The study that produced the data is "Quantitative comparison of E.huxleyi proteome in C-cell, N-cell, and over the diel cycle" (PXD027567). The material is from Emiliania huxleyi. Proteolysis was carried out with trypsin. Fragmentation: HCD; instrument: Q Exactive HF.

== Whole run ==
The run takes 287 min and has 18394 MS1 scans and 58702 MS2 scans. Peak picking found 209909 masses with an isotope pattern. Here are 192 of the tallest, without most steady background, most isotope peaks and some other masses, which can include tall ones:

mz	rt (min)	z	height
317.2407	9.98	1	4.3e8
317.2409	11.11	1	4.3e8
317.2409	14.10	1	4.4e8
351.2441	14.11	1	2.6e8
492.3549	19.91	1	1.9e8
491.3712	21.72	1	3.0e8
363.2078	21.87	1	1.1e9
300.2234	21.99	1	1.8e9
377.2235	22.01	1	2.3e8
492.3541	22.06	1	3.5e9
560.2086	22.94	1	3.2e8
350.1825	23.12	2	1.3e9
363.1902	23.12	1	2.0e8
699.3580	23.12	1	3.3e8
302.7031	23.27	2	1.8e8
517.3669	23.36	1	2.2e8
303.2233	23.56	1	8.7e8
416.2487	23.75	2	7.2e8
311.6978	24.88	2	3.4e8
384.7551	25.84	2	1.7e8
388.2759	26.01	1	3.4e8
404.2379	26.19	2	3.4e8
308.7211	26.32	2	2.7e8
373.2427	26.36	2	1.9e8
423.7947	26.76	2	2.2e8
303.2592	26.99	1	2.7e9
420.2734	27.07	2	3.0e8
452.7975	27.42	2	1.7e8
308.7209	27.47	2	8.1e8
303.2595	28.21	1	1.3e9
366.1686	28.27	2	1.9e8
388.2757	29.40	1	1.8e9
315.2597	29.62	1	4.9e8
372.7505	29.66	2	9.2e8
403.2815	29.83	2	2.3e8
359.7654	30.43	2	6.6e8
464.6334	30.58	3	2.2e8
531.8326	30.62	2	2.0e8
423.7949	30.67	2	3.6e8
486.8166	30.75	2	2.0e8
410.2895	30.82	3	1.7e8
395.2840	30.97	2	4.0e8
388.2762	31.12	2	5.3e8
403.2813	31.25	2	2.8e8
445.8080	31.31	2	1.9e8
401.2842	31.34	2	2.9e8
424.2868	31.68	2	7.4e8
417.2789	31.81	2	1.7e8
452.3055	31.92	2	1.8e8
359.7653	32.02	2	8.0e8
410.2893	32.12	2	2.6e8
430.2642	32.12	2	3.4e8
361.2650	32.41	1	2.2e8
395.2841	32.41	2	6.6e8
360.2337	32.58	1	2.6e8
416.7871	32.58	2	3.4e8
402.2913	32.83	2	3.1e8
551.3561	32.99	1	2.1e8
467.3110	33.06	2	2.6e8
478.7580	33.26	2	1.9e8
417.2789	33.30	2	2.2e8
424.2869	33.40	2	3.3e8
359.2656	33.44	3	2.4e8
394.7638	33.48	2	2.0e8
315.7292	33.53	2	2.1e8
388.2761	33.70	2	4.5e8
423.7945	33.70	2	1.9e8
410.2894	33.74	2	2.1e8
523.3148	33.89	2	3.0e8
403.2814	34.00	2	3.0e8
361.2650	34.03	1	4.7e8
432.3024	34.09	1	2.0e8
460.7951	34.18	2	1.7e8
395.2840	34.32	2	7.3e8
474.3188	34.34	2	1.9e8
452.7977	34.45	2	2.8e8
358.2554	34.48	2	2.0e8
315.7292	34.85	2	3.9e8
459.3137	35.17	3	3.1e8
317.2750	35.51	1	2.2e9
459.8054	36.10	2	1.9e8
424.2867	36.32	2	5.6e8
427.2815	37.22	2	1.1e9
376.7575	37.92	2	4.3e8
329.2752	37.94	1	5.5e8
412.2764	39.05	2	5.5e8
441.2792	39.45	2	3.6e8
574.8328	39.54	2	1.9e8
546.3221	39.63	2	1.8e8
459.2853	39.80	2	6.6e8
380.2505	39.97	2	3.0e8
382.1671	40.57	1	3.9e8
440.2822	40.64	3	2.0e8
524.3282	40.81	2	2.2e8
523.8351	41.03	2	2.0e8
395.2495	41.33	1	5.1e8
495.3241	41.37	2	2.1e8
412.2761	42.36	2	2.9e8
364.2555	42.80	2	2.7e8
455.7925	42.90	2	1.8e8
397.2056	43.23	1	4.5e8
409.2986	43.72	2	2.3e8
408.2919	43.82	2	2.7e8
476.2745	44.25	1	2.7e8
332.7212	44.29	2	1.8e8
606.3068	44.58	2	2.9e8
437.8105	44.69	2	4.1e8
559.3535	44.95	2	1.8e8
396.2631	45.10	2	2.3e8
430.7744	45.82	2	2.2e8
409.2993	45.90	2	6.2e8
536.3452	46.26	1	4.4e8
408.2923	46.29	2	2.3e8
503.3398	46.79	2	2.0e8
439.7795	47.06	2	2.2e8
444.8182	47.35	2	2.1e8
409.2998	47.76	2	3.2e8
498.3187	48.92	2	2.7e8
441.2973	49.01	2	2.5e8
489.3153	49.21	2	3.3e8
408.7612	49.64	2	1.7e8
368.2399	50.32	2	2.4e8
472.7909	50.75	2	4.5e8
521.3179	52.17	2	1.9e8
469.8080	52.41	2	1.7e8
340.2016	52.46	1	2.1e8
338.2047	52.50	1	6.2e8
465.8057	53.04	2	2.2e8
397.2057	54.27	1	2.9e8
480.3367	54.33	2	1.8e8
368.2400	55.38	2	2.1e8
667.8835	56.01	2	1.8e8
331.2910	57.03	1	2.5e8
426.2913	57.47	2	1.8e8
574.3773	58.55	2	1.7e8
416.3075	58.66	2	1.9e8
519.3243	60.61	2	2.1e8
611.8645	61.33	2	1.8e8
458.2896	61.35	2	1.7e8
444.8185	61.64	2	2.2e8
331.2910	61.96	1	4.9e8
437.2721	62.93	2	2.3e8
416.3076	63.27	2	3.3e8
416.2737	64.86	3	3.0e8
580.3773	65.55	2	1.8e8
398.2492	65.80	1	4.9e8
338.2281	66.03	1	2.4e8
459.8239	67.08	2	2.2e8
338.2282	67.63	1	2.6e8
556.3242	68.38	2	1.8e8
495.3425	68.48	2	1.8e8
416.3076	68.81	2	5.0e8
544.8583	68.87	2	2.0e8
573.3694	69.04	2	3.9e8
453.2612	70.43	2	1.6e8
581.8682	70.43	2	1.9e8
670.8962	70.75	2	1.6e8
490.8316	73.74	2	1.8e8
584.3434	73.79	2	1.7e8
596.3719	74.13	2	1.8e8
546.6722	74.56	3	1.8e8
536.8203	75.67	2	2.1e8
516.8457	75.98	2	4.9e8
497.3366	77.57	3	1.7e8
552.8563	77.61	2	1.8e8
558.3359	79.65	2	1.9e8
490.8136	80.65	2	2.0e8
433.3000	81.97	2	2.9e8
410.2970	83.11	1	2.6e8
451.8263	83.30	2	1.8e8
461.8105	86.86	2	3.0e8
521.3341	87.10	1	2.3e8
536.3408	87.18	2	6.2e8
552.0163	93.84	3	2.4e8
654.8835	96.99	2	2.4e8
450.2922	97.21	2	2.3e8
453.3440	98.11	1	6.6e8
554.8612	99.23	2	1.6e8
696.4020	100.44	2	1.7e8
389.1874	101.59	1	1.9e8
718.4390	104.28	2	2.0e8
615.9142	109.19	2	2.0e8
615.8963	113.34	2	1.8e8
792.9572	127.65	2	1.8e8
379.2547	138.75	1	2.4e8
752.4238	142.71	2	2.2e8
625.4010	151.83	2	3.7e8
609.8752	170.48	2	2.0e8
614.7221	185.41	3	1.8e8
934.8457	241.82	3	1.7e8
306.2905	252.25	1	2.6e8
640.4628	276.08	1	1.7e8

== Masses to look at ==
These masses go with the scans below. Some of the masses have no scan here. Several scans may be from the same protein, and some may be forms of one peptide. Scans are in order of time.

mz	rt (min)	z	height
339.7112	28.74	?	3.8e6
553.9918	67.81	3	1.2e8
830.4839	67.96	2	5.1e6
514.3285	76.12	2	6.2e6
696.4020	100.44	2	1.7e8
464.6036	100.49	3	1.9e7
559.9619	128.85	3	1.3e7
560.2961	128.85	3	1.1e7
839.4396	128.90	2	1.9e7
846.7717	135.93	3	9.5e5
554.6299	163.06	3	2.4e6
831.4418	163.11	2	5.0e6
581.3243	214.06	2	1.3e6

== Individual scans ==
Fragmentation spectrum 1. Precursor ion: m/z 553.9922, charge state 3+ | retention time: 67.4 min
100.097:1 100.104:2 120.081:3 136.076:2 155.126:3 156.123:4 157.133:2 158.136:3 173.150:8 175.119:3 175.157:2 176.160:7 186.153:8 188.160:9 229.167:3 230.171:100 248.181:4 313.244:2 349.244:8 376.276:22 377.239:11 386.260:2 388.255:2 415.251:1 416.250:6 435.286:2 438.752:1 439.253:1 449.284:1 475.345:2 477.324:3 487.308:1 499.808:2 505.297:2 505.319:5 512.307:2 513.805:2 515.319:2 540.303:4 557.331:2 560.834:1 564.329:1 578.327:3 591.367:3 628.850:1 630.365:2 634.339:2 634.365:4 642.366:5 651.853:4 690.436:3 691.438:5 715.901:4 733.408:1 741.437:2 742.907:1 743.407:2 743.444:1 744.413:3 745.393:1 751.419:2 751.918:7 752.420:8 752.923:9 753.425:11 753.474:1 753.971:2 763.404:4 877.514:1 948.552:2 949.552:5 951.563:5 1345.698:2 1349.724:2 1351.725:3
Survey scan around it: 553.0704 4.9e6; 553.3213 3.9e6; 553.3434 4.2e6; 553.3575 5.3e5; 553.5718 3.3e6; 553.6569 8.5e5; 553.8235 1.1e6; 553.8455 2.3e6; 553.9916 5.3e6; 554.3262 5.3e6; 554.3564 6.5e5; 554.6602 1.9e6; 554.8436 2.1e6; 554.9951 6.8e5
Annotated peaks:
- y1 +K(+229.16), 376.276
- y2 +E, 505.319
- y3 +E, 634.365
- y4 +E, 763.404
- y5^2+ +K(+229.16), 560.834
- y6^2+ +Y, 642.366
- b1 +(+229.16)-F, 377.239
- b2 +Y, 540.303
- b3^2+ +K(+229.16), 449.284
- b4^2+ +E, 513.805
- b5^2+ +E, 578.327
- y2-18, 487.308
- y4-18, 745.393
- b4-17^2+, 505.297
- b6-17^2+, 634.339
- a1, 349.244
- a2, 512.307
- Imm-F, 120.081
- Imm-Y, 136.076
- tag ion, 230.171
Candidates, best first:
* (+229.16)-FYK(+229.16)EEEK(+229.16) [99%]
Protein: Phosphoglycerate kinase (PGK_1, R1FZ52)

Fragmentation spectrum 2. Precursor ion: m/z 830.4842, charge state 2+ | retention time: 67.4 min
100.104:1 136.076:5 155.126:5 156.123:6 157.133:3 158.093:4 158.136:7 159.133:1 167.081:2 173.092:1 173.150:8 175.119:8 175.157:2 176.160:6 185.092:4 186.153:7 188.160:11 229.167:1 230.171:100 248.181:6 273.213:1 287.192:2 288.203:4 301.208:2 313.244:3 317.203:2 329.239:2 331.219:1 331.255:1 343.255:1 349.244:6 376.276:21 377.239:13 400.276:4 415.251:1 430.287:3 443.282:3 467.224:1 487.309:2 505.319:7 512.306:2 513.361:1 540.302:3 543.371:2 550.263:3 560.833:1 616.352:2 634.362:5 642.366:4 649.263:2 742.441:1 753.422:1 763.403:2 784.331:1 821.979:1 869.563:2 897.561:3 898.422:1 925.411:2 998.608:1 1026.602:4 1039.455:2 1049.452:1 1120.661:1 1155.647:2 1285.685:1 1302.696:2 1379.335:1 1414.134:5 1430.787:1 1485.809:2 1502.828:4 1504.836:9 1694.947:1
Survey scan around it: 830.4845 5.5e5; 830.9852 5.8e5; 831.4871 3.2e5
Same neutral mass as scan 1, at another charge and at about the same time. Recurring here: that scan's b1, b2, y1, y2, y3, y4, y5^2+ and y6^2+.
Annotated peaks:
- y1 +K(+229.16), 376.276
- y2 +E, 505.319
- y3 +E, 634.362
- y4 +E, 763.403
- y5 +K(+229.16), 1120.661
- y5^2+, 560.833
- y6^2+ +Y, 642.366
- b1 +(+229.16)-F, 377.239
- b2 +Y, 540.302
- b3 +K(+229.16), 897.561
- b4 +E, 1026.602
- b5 +E, 1155.647
- y2-18, 487.309
- y3-18, 616.352
- a1, 349.244
- a2, 512.306
- a3, 869.563
- a4, 998.608
- Imm-Y, 136.076
- tag ion, 230.171
Candidates, best first:
* (+229.16)-FYK(+229.16)EEEK(+229.16) [99%]
Protein: Phosphoglycerate kinase (PGK_1, R1FZ52)

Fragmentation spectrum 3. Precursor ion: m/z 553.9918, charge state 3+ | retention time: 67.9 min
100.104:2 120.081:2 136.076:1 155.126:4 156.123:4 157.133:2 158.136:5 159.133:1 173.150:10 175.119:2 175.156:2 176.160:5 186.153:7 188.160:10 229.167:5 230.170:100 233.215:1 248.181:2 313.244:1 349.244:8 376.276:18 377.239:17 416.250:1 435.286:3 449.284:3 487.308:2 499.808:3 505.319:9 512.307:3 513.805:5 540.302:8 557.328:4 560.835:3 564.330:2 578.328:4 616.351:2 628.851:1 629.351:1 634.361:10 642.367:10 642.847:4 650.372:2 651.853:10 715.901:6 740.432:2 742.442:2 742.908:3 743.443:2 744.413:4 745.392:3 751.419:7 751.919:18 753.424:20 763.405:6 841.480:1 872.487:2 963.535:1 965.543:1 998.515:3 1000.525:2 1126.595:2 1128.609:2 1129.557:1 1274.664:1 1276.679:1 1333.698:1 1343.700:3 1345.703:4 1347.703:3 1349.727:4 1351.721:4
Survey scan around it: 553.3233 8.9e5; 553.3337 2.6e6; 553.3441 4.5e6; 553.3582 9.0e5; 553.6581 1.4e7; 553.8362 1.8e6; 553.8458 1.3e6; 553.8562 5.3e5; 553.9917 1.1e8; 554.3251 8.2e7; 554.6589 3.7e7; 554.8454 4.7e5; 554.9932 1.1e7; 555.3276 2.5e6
Same neutral mass as scan 2, at another charge and at about the same time. Shared peaks include scan 2's b1, b2, y1, y2, y3, y4, y5^2+ and y6^2+.
Annotated peaks:
- y1 +K(+229.16), 376.276
- y2 +E, 505.319
- y3 +E, 634.361
- y4 +E, 763.405
- y5^2+ +K(+229.16), 560.835
- y6^2+ +Y, 642.367
- b1 +(+229.16)-F, 377.239
- b2 +Y, 540.302
- b3^2+ +K(+229.16), 449.284
- b4^2+ +E, 513.805
- b5^2+ +E, 578.328
- b6^2+ +E, 642.847
- y2-18, 487.308
- y3-18, 616.351
- y4-18, 745.392
- a1, 349.244
- a2, 512.307
- internal-YK(+229.16)E, 650.372
- Imm-F, 120.081
- Imm-Y, 136.076
- tag ion, 230.170
Candidates, best first:
* (+229.16)-FYK(+229.16)EEEK(+229.16) [99%]
Protein: Phosphoglycerate kinase (PGK_1, R1FZ52)

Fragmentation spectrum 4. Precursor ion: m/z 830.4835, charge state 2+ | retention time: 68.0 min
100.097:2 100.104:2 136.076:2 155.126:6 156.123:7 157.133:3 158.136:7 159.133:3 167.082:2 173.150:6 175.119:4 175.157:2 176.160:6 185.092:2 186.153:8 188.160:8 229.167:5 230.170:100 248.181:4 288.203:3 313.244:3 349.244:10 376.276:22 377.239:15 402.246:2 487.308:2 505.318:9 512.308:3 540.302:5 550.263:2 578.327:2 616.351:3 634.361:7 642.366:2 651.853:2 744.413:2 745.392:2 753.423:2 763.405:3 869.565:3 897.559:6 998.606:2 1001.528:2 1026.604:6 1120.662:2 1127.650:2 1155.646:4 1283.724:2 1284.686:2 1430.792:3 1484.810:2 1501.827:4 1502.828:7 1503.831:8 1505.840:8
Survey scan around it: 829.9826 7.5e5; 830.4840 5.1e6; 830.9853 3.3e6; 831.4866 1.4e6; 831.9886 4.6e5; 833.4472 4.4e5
The same neutral mass as scan 3, in a different charge state and at about the same time. Shared peaks include scan 3's b1, b2, b5^2+, y1, y2, y3, y4 and y6^2+.
Annotated peaks:
- y1 +K(+229.16), 376.276
- y2 +E, 505.318
- y3 +E, 634.361
- y4 +E, 763.405
- y5 +K(+229.16), 1120.662
- y6 +Y, 1283.724
- y6^2+, 642.366
- b1 +(+229.16)-F, 377.239
- b2 +Y, 540.302
- b3 +K(+229.16), 897.559
- b4 +E, 1026.604
- b5 +E, 1155.646
- b5^2+, 578.327
- b6 +E, 1284.686
- y2-18, 487.308
- y3-18, 616.351
- y4-18, 745.392
- a1, 349.244
- a2, 512.308
- a3, 869.565
- a4, 998.606
- a5, 1127.650
- Imm-Y, 136.076
- tag ion, 230.170
Candidates, best first:
* (+229.16)-FYK(+229.16)EEEK(+229.16) [99%]
Protein: Phosphoglycerate kinase (PGK_1, R1FZ52)

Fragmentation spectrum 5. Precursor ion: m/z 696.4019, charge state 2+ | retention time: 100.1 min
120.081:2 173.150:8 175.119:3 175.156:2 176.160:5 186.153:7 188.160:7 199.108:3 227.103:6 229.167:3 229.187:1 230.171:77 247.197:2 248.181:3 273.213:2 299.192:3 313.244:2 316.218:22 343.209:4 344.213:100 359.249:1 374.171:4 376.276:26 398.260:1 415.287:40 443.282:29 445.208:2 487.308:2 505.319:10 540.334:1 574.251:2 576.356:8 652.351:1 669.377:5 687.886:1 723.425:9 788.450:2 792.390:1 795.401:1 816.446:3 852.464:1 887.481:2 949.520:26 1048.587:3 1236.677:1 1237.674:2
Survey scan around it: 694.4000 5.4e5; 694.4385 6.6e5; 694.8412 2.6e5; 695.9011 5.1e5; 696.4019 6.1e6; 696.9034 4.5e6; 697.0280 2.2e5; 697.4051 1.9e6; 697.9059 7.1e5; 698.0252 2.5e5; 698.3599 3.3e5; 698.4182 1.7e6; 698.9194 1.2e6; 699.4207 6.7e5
Annotated peaks:
- y1 +K(+229.16), 376.276
- y2 +E, 505.319
- y3 +A, 576.356
- y4 +F, 723.425
- y5 +E, 852.464
- y6 +P, 949.520
- y7 +V, 1048.587
- b1 +(+229.16)-N, 344.213
- b2 +V, 443.282
- b3 +P, 540.334
- b4 +E, 669.377
- b5 +F, 816.446
- b6 +A, 887.481
- y1-17, 359.249
- y2-18, 487.308
- b4-17, 652.351
- a1, 316.218
- a2, 415.287
- a5, 788.450
- precursor-17^2+, 687.886
- internal-PE-28, 199.108
- internal-PE, 227.103
- internal-PEF, 374.171
- internal-PEFA, 445.208
- internal-PEFAE, 574.251
- Imm-F, 120.081
- tag ion, 230.171
Candidates, best first:
* (+229.16)-NVPEFAEK(+229.16) [99%]
Protein: Phosphoglycerate kinase (PGK_1, R1FZ52)

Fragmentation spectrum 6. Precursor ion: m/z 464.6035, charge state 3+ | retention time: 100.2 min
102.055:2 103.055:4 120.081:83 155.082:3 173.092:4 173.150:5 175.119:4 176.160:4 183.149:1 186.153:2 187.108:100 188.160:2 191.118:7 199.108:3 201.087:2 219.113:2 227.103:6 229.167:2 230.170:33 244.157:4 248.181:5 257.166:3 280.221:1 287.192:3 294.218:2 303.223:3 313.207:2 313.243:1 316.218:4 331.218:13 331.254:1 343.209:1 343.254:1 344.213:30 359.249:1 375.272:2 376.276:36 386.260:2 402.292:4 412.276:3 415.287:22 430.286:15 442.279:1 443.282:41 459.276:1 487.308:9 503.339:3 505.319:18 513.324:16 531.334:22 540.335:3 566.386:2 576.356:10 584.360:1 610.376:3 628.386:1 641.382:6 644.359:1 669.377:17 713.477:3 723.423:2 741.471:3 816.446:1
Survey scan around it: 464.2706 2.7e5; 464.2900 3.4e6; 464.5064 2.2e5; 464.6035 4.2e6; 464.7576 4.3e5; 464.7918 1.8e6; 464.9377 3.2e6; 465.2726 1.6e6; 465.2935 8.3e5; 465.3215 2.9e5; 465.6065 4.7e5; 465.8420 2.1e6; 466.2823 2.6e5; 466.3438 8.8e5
Same neutral mass as scan 5, at another charge and at about the same time. The peaks in common include scan 5's b2, b3, b4, b5, y1, y2, y3 and y4.
Annotated peaks:
- y1 +K(+229.16), 376.276
- y2 +E, 505.319
- y3 +A, 576.356
- y4 +F, 723.423
- b1 +(+229.16)-N, 344.213
- b2 +V, 443.282
- b3 +P, 540.335
- b4 +E, 669.377
- b5 +F, 816.446
- y1-17, 359.249
- y2-18, 487.308
- y2-18^2+, 244.157
- a1, 316.218
- a2, 415.287
- a4, 641.382
- internal-AE-28, 173.092
- internal-FA-28, 191.118
- internal-PE-28, 199.108
- internal-AE, 201.087
- internal-FA, 219.113
- internal-PE, 227.103
- Imm-E, 102.055
- Imm-F, 120.081
- tag ion, 230.170
Candidates, best first:
* (+229.16)-NVPEFAEK(+229.16) [99%]
Protein: Phosphoglycerate kinase (PGK_1, R1FZ52)

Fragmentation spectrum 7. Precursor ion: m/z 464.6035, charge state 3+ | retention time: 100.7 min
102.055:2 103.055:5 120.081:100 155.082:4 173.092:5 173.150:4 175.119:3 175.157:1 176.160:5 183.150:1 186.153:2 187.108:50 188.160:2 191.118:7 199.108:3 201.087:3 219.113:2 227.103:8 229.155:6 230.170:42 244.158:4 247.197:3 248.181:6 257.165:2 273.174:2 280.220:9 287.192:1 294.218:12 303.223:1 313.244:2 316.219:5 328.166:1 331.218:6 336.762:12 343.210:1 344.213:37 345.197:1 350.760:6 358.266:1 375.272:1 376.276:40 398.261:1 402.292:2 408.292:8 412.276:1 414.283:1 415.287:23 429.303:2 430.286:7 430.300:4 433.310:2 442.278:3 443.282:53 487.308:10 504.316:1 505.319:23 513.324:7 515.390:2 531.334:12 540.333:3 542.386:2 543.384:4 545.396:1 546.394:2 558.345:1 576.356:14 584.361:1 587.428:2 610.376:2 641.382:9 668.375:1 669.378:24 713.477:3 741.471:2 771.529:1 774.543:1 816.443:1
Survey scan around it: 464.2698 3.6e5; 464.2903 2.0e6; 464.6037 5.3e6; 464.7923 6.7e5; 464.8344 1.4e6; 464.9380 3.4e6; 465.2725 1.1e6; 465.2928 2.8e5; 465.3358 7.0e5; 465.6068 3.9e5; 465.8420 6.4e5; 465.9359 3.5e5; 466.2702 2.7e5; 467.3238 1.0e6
Same precursor as scan 6. Recurring here: that scan's b1, b2, b3, b4, b5, y1, y2 and y3.
Annotated peaks:
- y1 +K(+229.16), 376.276
- y2 +E, 505.319
- y3 +A, 576.356
- b1 +(+229.16)-N, 344.213
- b2 +V, 443.282
- b3 +P, 540.333
- b4 +E, 669.378
- b5 +F, 816.443
- y1-18, 358.266
- y2-18, 487.308
- y2-18^2+, 244.158
- y3-18, 558.345
- a1, 316.219
- a2, 415.287
- a4, 641.382
- internal-AE-28, 173.092
- internal-FA-28, 191.118
- internal-PE-28, 199.108
- internal-AE, 201.087
- internal-FA, 219.113
- internal-PE, 227.103
- Imm-E, 102.055
- Imm-F, 120.081
- tag ion, 230.170
Candidates, best first:
* (+229.16)-NVPEFAEK(+229.16) [99%]
Protein: Phosphoglycerate kinase (PGK_1, R1FZ52)

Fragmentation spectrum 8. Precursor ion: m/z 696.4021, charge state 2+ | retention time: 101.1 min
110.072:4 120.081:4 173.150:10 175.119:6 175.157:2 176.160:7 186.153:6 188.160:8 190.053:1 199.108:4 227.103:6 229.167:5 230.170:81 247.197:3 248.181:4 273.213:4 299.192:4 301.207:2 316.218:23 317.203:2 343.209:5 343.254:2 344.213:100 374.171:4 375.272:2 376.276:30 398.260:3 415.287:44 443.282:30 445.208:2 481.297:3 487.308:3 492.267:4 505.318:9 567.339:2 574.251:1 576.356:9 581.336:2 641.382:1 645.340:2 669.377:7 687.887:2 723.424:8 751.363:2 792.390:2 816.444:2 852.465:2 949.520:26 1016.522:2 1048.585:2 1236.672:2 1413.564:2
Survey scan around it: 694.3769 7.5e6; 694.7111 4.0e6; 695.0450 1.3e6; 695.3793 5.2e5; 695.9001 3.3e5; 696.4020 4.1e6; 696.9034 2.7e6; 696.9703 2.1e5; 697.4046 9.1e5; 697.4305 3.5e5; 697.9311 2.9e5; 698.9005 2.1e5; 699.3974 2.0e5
Same precursor as scan 5. Shared peaks include scan 5's b5, y1, y2, y3, y4, y5, y6 and y7.
Annotated peaks:
- y1 +K(+229.16), 376.276
- y2 +E, 505.318
- y3 +A, 576.356
- y4 +F, 723.424
- y5 +E, 852.465
- y6 +P, 949.520
- y7 +V, 1048.585
- b1 +(+229.16)-N, 344.213
- b2 +V, 443.282
- b4 +PE, 669.377
- b5 +F, 816.444
- b7 +AE, 1016.522
- y2-18, 487.308
- a1, 316.218
- a2, 415.287
- a4, 641.382
- precursor-17^2+, 687.887
- internal-PE-28, 199.108
- internal-PE, 227.103
- internal-PEF, 374.171
- internal-PEFA, 445.208
- internal-PEFAE, 574.251
- Imm-F, 120.081
- tag ion, 230.170
Candidates, best first:
* (+229.16)-NVPEFAEK(+229.16) [99%]
Protein: Phosphoglycerate kinase (PGK_1, R1FZ52)

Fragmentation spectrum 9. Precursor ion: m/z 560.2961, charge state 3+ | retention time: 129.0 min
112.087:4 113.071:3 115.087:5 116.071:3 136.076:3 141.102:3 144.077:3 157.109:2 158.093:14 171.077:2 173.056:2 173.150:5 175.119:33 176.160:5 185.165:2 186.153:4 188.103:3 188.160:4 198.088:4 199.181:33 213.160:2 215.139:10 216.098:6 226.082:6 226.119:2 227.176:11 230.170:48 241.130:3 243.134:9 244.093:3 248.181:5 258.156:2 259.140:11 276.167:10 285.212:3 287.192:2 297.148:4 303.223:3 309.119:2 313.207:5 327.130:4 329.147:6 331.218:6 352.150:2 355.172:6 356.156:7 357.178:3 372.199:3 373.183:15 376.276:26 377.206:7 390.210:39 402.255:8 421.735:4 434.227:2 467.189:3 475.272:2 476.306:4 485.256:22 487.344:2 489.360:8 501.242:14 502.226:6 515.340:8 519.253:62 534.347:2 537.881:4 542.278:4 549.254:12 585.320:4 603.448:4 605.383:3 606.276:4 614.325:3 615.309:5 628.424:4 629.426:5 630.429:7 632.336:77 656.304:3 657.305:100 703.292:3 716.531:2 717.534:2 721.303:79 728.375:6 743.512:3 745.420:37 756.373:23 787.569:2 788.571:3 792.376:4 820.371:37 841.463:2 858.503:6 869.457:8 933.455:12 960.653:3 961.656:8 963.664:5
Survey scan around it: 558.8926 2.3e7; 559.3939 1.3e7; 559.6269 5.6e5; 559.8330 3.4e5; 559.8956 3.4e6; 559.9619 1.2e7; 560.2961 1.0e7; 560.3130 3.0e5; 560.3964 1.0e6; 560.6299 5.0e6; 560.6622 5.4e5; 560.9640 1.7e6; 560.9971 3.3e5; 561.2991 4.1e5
Annotated peaks:
- y1 +R, 175.119
- y2 +T, 276.167
- y3 +N, 390.210
- y4 +E, 519.253
- y5 +L, 632.336
- y6 +L, 745.420
- y7 +L, 858.503
- b1 +(+229.16)-M(+15.99), 377.206
- b2 +G, 434.227
- b3 +D, 549.254
- b4 +G, 606.276
- b5 +D, 721.303
- b6 +V, 820.371
- b7 +L, 933.455
- y1-18, 157.109
- y1-17, 158.093
- y2-18, 258.156
- y2-17, 259.140
- y3-18, 372.199
- y3-17, 373.183
- y4-18, 501.242
- y4-17, 502.226
- y5-18, 614.325
- y5-17, 615.309
- b3-64, 485.256
- b4-64, 542.278
- b5-64, 657.305
- b5-18, 703.292
- b6-64, 756.373
- b7-64, 869.457
- a6, 792.376
- internal-GD, 173.056
- internal-VL-28, 185.165
- internal-NT-28, 188.103
- internal-NT-18, 198.088
- internal-LL-28, 199.181
- internal-VL, 213.160
- internal-LE-28, 215.139
- internal-NT, 216.098
- internal-EN-18, 226.082
- internal-LL, 227.176
- internal-LE, 243.134
- internal-EN, 244.093
- internal-LEN, 357.178
- Imm-R-17, 112.087
- tag ion, 230.170
Candidates, best first:
* (+229.16)-M(+15.99)GDGDVLLLENTR via the M+1 peak [99%]
Protein: Phosphoglycerate kinase (PGK_1, R1FZ52)

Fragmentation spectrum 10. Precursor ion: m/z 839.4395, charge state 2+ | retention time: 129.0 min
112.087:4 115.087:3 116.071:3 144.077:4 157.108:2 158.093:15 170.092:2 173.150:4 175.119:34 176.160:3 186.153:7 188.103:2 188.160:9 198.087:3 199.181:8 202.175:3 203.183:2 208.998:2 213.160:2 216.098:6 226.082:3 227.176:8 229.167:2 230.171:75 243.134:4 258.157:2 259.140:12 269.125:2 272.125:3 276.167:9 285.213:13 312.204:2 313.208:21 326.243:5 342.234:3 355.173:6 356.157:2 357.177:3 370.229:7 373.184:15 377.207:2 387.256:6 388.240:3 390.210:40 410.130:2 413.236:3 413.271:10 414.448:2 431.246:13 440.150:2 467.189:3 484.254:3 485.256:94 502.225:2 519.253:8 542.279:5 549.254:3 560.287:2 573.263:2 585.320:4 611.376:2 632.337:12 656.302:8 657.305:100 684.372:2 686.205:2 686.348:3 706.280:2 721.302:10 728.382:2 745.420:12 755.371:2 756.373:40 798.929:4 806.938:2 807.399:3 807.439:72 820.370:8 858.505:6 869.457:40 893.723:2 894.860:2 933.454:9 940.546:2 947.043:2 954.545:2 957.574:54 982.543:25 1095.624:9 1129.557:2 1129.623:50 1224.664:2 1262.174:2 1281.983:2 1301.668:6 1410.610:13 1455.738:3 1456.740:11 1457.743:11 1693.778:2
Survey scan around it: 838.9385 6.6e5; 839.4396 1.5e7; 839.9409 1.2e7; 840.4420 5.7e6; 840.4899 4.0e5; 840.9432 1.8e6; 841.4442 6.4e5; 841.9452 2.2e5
Annotated peaks:
- y1 +R, 175.119
- y2 +T, 276.167
- y3 +N, 390.210
- y4 +E, 519.253
- y5 +L, 632.337
- y6 +L, 745.420
- y7 +L, 858.505
- y8 +V, 957.574
- y10 +GD, 1129.623
- y12 +GD, 1301.668
- b1 +(+229.16)-M(+15.99), 377.207
- b3 +GD, 549.254
- b5 +GD, 721.302
- b6 +V, 820.370
- b7 +L, 933.454
- y1-18, 157.108
- y1-17, 158.093
- y2-18, 258.157
- y2-17, 259.140
- y3-17, 373.184
- y4-17, 502.225
- y8-17, 940.546
- b2-64, 370.229
- b3-64, 485.256
- b4-64, 542.279
- b5-64, 657.305
- b6-64, 756.373
- b7-64, 869.457
- b8-64, 982.543
- b9-64, 1095.624
- b10-64, 1224.664
- precursor-64^2+, 807.439
- internal-GDV, 272.125
- internal-VLL, 326.243
- internal-LEN, 357.177
- Imm-R-17, 112.087
- tag ion, 230.171
Candidates, best first:
* (+229.16)-M(+15.99)GDGDVLLLENTR [99%]
Protein: Phosphoglycerate kinase (PGK_1, R1FZ52)

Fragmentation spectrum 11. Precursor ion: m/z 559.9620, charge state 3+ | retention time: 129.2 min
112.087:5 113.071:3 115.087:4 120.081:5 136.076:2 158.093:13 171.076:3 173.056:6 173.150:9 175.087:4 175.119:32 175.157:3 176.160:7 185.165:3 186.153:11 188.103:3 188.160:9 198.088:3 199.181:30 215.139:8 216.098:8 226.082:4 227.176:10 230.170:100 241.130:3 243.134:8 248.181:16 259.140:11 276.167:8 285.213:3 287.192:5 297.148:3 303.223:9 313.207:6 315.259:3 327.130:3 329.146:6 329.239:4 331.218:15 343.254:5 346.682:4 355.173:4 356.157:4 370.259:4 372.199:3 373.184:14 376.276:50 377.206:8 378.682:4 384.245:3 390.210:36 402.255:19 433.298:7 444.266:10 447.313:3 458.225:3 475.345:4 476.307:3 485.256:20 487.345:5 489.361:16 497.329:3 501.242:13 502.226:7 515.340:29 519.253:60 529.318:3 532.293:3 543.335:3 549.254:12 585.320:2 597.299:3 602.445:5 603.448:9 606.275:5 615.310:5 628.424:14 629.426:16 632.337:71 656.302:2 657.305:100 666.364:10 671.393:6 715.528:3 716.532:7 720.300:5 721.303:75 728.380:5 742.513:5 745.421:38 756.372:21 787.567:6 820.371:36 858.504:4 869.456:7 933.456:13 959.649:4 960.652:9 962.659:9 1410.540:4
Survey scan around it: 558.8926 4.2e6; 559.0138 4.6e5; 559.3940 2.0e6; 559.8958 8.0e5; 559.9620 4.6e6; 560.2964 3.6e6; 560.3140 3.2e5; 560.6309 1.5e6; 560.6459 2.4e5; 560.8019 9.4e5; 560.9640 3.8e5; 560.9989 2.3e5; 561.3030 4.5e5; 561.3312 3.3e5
Same neutral mass as scan 10, at another charge and at about the same time. Shared peaks include scan 10's b7, y1, y2, y3, y4, y5, y6 and y7.
Annotated peaks:
- y1 +R, 175.119
- y2 +T, 276.167
- y3 +N, 390.210
- y4 +E, 519.253
- y5 +L, 632.337
- y6 +L, 745.421
- y7 +L, 858.504
- b1 +(+229.16)-M(+15.99), 377.206
- b3 +GD, 549.254
- b4 +G, 606.275
- b5 +D, 721.303
- b6 +V, 820.371
- b7 +L, 933.456
- y1-17, 158.093
- y2-17, 259.140
- y3-18, 372.199
- y3-17, 373.184
- y4-18, 501.242
- y4-17, 502.226
- y5-17, 615.310
- b3-64, 485.256
- b5-64, 657.305
- b6-64, 756.372
- b7-64, 869.456
- internal-LENT, 458.225
- Imm-R-17, 112.087
- tag ion, 230.170
Candidates, best first:
* (+229.16)-M(+15.99)GDGDVLLLENTR [99%]
Protein: Phosphoglycerate kinase (PGK_1, R1FZ52)

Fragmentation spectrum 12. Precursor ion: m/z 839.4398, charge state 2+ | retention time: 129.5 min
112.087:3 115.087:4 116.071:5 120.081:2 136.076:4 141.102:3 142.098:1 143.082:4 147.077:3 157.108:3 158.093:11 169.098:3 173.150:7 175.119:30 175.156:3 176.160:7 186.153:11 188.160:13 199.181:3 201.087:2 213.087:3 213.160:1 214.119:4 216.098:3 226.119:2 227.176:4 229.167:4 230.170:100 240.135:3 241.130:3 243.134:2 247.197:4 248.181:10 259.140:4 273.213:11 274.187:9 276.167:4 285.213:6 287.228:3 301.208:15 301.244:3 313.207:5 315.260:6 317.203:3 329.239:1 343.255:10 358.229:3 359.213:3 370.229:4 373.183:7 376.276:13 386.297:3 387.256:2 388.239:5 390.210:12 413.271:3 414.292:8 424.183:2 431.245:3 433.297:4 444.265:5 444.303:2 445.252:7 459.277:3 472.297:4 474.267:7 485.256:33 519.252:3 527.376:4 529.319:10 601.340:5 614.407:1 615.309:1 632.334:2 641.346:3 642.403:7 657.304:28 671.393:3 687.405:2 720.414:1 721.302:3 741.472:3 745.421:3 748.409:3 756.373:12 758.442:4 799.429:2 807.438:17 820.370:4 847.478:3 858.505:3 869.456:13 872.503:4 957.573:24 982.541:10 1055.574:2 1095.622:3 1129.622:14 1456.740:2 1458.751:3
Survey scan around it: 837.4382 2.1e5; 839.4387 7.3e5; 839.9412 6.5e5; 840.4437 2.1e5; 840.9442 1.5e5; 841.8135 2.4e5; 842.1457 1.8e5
Same precursor as scan 10. The peaks in common include scan 10's y2, y3, y4, y5, y6, y7, y8 and y10.
Annotated peaks:
- y1 +R, 175.119
- y2 +T, 276.167
- y3 +N, 390.210
- y4 +E, 519.252
- y5 +L, 632.334
- y6 +L, 745.421
- y7 +L, 858.505
- y8 +V, 957.573
- y10 +GD, 1129.622
- b5, 721.302
- b6 +V, 820.370
- y1-18, 157.108
- y1-17, 158.093
- y2-17, 259.140
- y3-17, 373.183
- y5-17, 615.309
- y9-17, 1055.574
- b2-64, 370.229
- b3-64, 485.256
- b5-64, 657.304
- b6-64, 756.373
- b7-64, 869.456
- b8-64, 982.541
- b9-64, 1095.622
- precursor-64^2+, 807.438
- Imm-R-17, 112.087
- tag ion, 230.170
Candidates, best first:
* (+229.16)-M(+15.99)GDGDVLLLENTR [99%]
Protein: Phosphoglycerate kinase (PGK_1, R1FZ52)

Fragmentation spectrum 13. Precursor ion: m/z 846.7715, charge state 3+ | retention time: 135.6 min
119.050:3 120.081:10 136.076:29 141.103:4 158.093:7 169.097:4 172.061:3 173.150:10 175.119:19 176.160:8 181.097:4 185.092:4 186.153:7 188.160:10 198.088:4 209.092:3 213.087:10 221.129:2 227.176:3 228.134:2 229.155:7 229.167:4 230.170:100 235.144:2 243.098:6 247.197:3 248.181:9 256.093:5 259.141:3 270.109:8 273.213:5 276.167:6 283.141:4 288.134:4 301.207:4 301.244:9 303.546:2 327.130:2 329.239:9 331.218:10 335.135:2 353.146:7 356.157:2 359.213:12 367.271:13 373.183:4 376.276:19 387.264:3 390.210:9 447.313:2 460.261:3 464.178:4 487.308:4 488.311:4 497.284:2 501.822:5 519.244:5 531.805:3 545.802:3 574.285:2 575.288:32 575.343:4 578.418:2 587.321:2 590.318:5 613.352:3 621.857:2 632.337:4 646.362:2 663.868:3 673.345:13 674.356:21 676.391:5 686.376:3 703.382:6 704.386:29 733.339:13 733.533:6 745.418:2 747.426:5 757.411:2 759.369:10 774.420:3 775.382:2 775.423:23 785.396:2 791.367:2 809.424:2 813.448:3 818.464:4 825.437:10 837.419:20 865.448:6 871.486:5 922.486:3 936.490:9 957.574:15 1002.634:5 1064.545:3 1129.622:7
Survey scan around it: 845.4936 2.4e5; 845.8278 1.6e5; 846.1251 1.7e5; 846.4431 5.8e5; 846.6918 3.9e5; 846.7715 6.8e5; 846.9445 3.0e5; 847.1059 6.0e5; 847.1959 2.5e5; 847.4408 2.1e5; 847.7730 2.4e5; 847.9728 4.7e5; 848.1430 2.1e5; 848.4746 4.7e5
Against scan 12, this peptide measures about 860.43 Da heavier. Recurring here: scan 12's y1, y2, y3, y5, y6, y8 and y10.
Annotated peaks:
- y1 +R, 175.119
- y2 +T, 276.167
- y3 +N, 390.210
- y5 +LE, 632.337
- y6 +L, 745.418
- y8 +VL, 957.574
- y10 +GD, 1129.622
- b1 +(+229.16)-E, 359.213
- b2 +C(+57.02), 519.244
- b4 +VD, 733.339
- b5^2+ +K(+229.16), 545.802
- b10^2+, 791.367
- y1-17, 158.093
- y2-17, 259.141
- y3-17, 373.183
- a1, 331.218
- a3, 590.318
- precursor-64^3+, 825.437
- tag ion, 230.170
Candidates, best first:
* (+229.16)-EC(+57.02)VDK(+229.16)M(+15.99)GDGDVLLLENTR [99%]
Protein: Phosphoglycerate kinase (PGK_1, R1FZ52)

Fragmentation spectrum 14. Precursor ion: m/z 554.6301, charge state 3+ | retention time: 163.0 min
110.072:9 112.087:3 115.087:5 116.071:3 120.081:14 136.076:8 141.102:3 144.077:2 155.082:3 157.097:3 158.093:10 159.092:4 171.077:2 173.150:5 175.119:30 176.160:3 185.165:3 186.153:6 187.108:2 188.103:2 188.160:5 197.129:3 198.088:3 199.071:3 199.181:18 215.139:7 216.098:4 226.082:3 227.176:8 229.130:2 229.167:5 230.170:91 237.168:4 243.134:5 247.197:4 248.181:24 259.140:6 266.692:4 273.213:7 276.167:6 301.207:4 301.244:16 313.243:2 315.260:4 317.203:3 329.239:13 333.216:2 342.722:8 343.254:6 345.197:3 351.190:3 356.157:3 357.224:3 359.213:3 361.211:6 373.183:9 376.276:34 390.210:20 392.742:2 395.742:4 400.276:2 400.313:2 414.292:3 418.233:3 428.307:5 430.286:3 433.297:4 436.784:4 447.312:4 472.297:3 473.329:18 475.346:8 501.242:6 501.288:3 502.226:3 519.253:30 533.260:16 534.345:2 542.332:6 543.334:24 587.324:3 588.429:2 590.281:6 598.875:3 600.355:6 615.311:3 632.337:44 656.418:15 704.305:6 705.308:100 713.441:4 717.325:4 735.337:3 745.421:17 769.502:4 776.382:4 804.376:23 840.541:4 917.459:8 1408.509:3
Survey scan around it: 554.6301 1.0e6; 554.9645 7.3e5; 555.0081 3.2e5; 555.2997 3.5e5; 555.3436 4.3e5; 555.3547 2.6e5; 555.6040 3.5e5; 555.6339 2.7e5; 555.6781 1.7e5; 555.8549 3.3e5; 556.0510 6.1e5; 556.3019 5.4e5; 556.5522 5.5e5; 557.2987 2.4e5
Compared with scan 11, this peptide measures about 16.00 Da lighter. Recurring here: scan 11's y1, y2, y3, y4, y5 and y6. Shifted by that mass: scan 11's b1 to 361.211, b3 to 533.260, b4 to 590.281, b5 to 705.308, b6 to 804.376.
Annotated peaks:
- y1 +R, 175.119
- y2 +T, 276.167
- y3 +N, 390.210
- y4 +E, 519.253
- y5 +L, 632.337
- y6 +L, 745.421
- b1 +(+229.16)-M, 361.211
- b2 +G, 418.233
- b3 +D, 533.260
- b4 +G, 590.281
- b5 +D, 705.308
- b6 +V, 804.376
- b7 +L, 917.459
- y1-17, 158.093
- y2-17, 259.140
- y3-17, 373.183
- y4-18, 501.242
- y4-17, 502.226
- y5-17, 615.311
- a1, 333.216
- a6, 776.382
- Imm-R-17, 112.087
- tag ion, 230.170
Candidates, best first:
* (+229.16)-MGDGDVLLLENTR [99%]
Protein: Phosphoglycerate kinase (PGK_1, R1FZ52)

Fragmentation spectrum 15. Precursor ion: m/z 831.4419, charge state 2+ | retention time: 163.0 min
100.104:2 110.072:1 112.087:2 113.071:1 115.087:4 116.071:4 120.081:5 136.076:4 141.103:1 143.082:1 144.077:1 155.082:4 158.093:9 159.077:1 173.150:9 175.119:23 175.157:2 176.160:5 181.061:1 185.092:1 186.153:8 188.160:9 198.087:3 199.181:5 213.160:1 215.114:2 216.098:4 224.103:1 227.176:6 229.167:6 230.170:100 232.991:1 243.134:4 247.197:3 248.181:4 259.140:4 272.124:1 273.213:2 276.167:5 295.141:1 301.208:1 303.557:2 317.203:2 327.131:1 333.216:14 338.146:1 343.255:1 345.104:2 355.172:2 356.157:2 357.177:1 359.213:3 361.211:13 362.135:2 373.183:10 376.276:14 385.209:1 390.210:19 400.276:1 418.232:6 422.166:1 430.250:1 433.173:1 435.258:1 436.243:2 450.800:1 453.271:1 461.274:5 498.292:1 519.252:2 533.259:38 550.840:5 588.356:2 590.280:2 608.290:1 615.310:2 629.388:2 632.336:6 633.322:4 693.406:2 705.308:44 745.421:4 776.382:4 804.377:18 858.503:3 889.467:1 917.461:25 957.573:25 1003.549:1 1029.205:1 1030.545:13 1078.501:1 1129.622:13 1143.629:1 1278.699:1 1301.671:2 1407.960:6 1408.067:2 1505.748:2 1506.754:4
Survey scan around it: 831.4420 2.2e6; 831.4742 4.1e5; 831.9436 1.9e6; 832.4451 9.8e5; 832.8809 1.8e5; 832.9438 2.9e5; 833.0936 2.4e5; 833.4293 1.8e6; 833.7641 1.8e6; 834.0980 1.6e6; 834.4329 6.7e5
The same neutral mass as scan 14, in a different charge state and at about the same time. The peaks in common include scan 14's b6, b7, y1, y2, y3, y4, y5 and y6.
Annotated peaks:
- y1 +R, 175.119
- y2 +T, 276.167
- y3 +N, 390.210
- y4 +E, 519.252
- y5 +L, 632.336
- y6 +L, 745.421
- y7 +L, 858.503
- y8 +V, 957.573
- y10 +GD, 1129.622
- y12 +GD, 1301.671
- b1 +(+229.16)-M, 361.211
- b2 +G, 418.232
- b3 +D, 533.259
- b4 +G, 590.280
- b5 +D, 705.308
- b6 +V, 804.377
- b7 +L, 917.461
- b8 +L, 1030.545
- b9 +L, 1143.629
- y1-17, 158.093
- y2-17, 259.140
- y3-17, 373.183
- y5-17, 615.310
- a1, 333.216
- a6, 776.382
- a7, 889.467
- internal-NT-18, 198.087
- internal-LL-28, 199.181
- internal-VL, 213.160
- internal-NT, 216.098
- internal-LL, 227.176
- internal-LE, 243.134
- internal-GDV, 272.124
- internal-GDGD, 345.104
- internal-LEN, 357.177
- internal-GDVL, 385.209
- Imm-R-17, 112.087
- tag ion, 230.170
Candidates, best first:
* (+229.16)-MGDGDVLLLENTR [99%]
Protein: Phosphoglycerate kinase (PGK_1, R1FZ52)

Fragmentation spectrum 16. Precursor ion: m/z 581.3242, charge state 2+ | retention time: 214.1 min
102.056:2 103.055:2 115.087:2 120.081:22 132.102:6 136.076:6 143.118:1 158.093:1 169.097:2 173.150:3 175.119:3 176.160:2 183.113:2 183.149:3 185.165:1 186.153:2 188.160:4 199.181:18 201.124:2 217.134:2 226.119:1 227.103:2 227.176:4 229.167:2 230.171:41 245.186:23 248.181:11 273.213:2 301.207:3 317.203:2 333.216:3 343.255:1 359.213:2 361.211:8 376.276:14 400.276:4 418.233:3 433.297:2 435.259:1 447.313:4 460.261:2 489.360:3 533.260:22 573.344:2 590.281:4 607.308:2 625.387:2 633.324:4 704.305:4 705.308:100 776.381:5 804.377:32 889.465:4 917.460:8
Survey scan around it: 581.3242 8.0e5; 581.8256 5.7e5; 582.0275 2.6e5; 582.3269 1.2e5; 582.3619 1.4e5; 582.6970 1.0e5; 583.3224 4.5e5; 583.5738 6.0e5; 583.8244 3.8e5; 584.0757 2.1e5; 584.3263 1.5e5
Against scan 14, the neutral mass is about 500.23 Da lighter. The peaks in common include scan 14's b1, b2, b3, b4, b5, b6 and b7. Moved by the same mass: scan 14's y5 to 132.102 (y1 here), y6 to 245.186 (y2 here).
Annotated peaks:
- y1 +L, 132.102
- y2 +L, 245.186
- b1 +(+229.16)-M, 361.211
- b2 +G, 418.233
- b3 +D, 533.260
- b4 +G, 590.281
- b5 +D, 705.308
- b6 +V, 804.377
- b7 +L, 917.460
- y2-18, 227.176
- a1, 333.216
- a6, 776.381
- a7, 889.465
- tag ion, 230.171
Candidates, best first:
* (+229.16)-MGDGDVLLL [99%]
Protein: Phosphoglycerate kinase (PGK_1, R1FZ52)

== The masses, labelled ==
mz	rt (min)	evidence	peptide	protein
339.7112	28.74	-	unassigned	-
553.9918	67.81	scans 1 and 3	(+229.16)-FYK(+229.16)EEEK(+229.16)	Phosphoglycerate kinase (R1FZ52)
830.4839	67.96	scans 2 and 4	(+229.16)-FYK(+229.16)EEEK(+229.16)	Phosphoglycerate kinase (R1FZ52)
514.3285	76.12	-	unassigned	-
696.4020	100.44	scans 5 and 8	(+229.16)-NVPEFAEK(+229.16)	Phosphoglycerate kinase (R1FZ52)
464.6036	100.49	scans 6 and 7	(+229.16)-NVPEFAEK(+229.16)	Phosphoglycerate kinase (R1FZ52)
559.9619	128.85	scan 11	(+229.16)-M(+15.99)GDGDVLLLENTR	Phosphoglycerate kinase (R1FZ52)
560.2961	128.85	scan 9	(+229.16)-M(+15.99)GDGDVLLLENTR via the M+1 peak	Phosphoglycerate kinase (R1FZ52)
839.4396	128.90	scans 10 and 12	(+229.16)-M(+15.99)GDGDVLLLENTR	Phosphoglycerate kinase (R1FZ52)
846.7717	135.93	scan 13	(+229.16)-EC(+57.02)VDK(+229.16)M(+15.99)GDGDVLLLENTR	Phosphoglycerate kinase (R1FZ52)
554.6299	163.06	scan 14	(+229.16)-MGDGDVLLLENTR	Phosphoglycerate kinase (R1FZ52)
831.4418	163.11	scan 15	(+229.16)-MGDGDVLLLENTR	Phosphoglycerate kinase (R1FZ52)
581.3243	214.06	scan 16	(+229.16)-MGDGDVLLL	Phosphoglycerate kinase (R1FZ52)

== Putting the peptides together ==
- Scans 1, 2, 3, 4, 5, 6, 7, 8, 9, 10, 11, 12, 13, 14, 15 and 16: 5 peptides of Phosphoglycerate kinase (PGK_1, R1FZ52). These scans cover residues 140-172 of its 269 residues.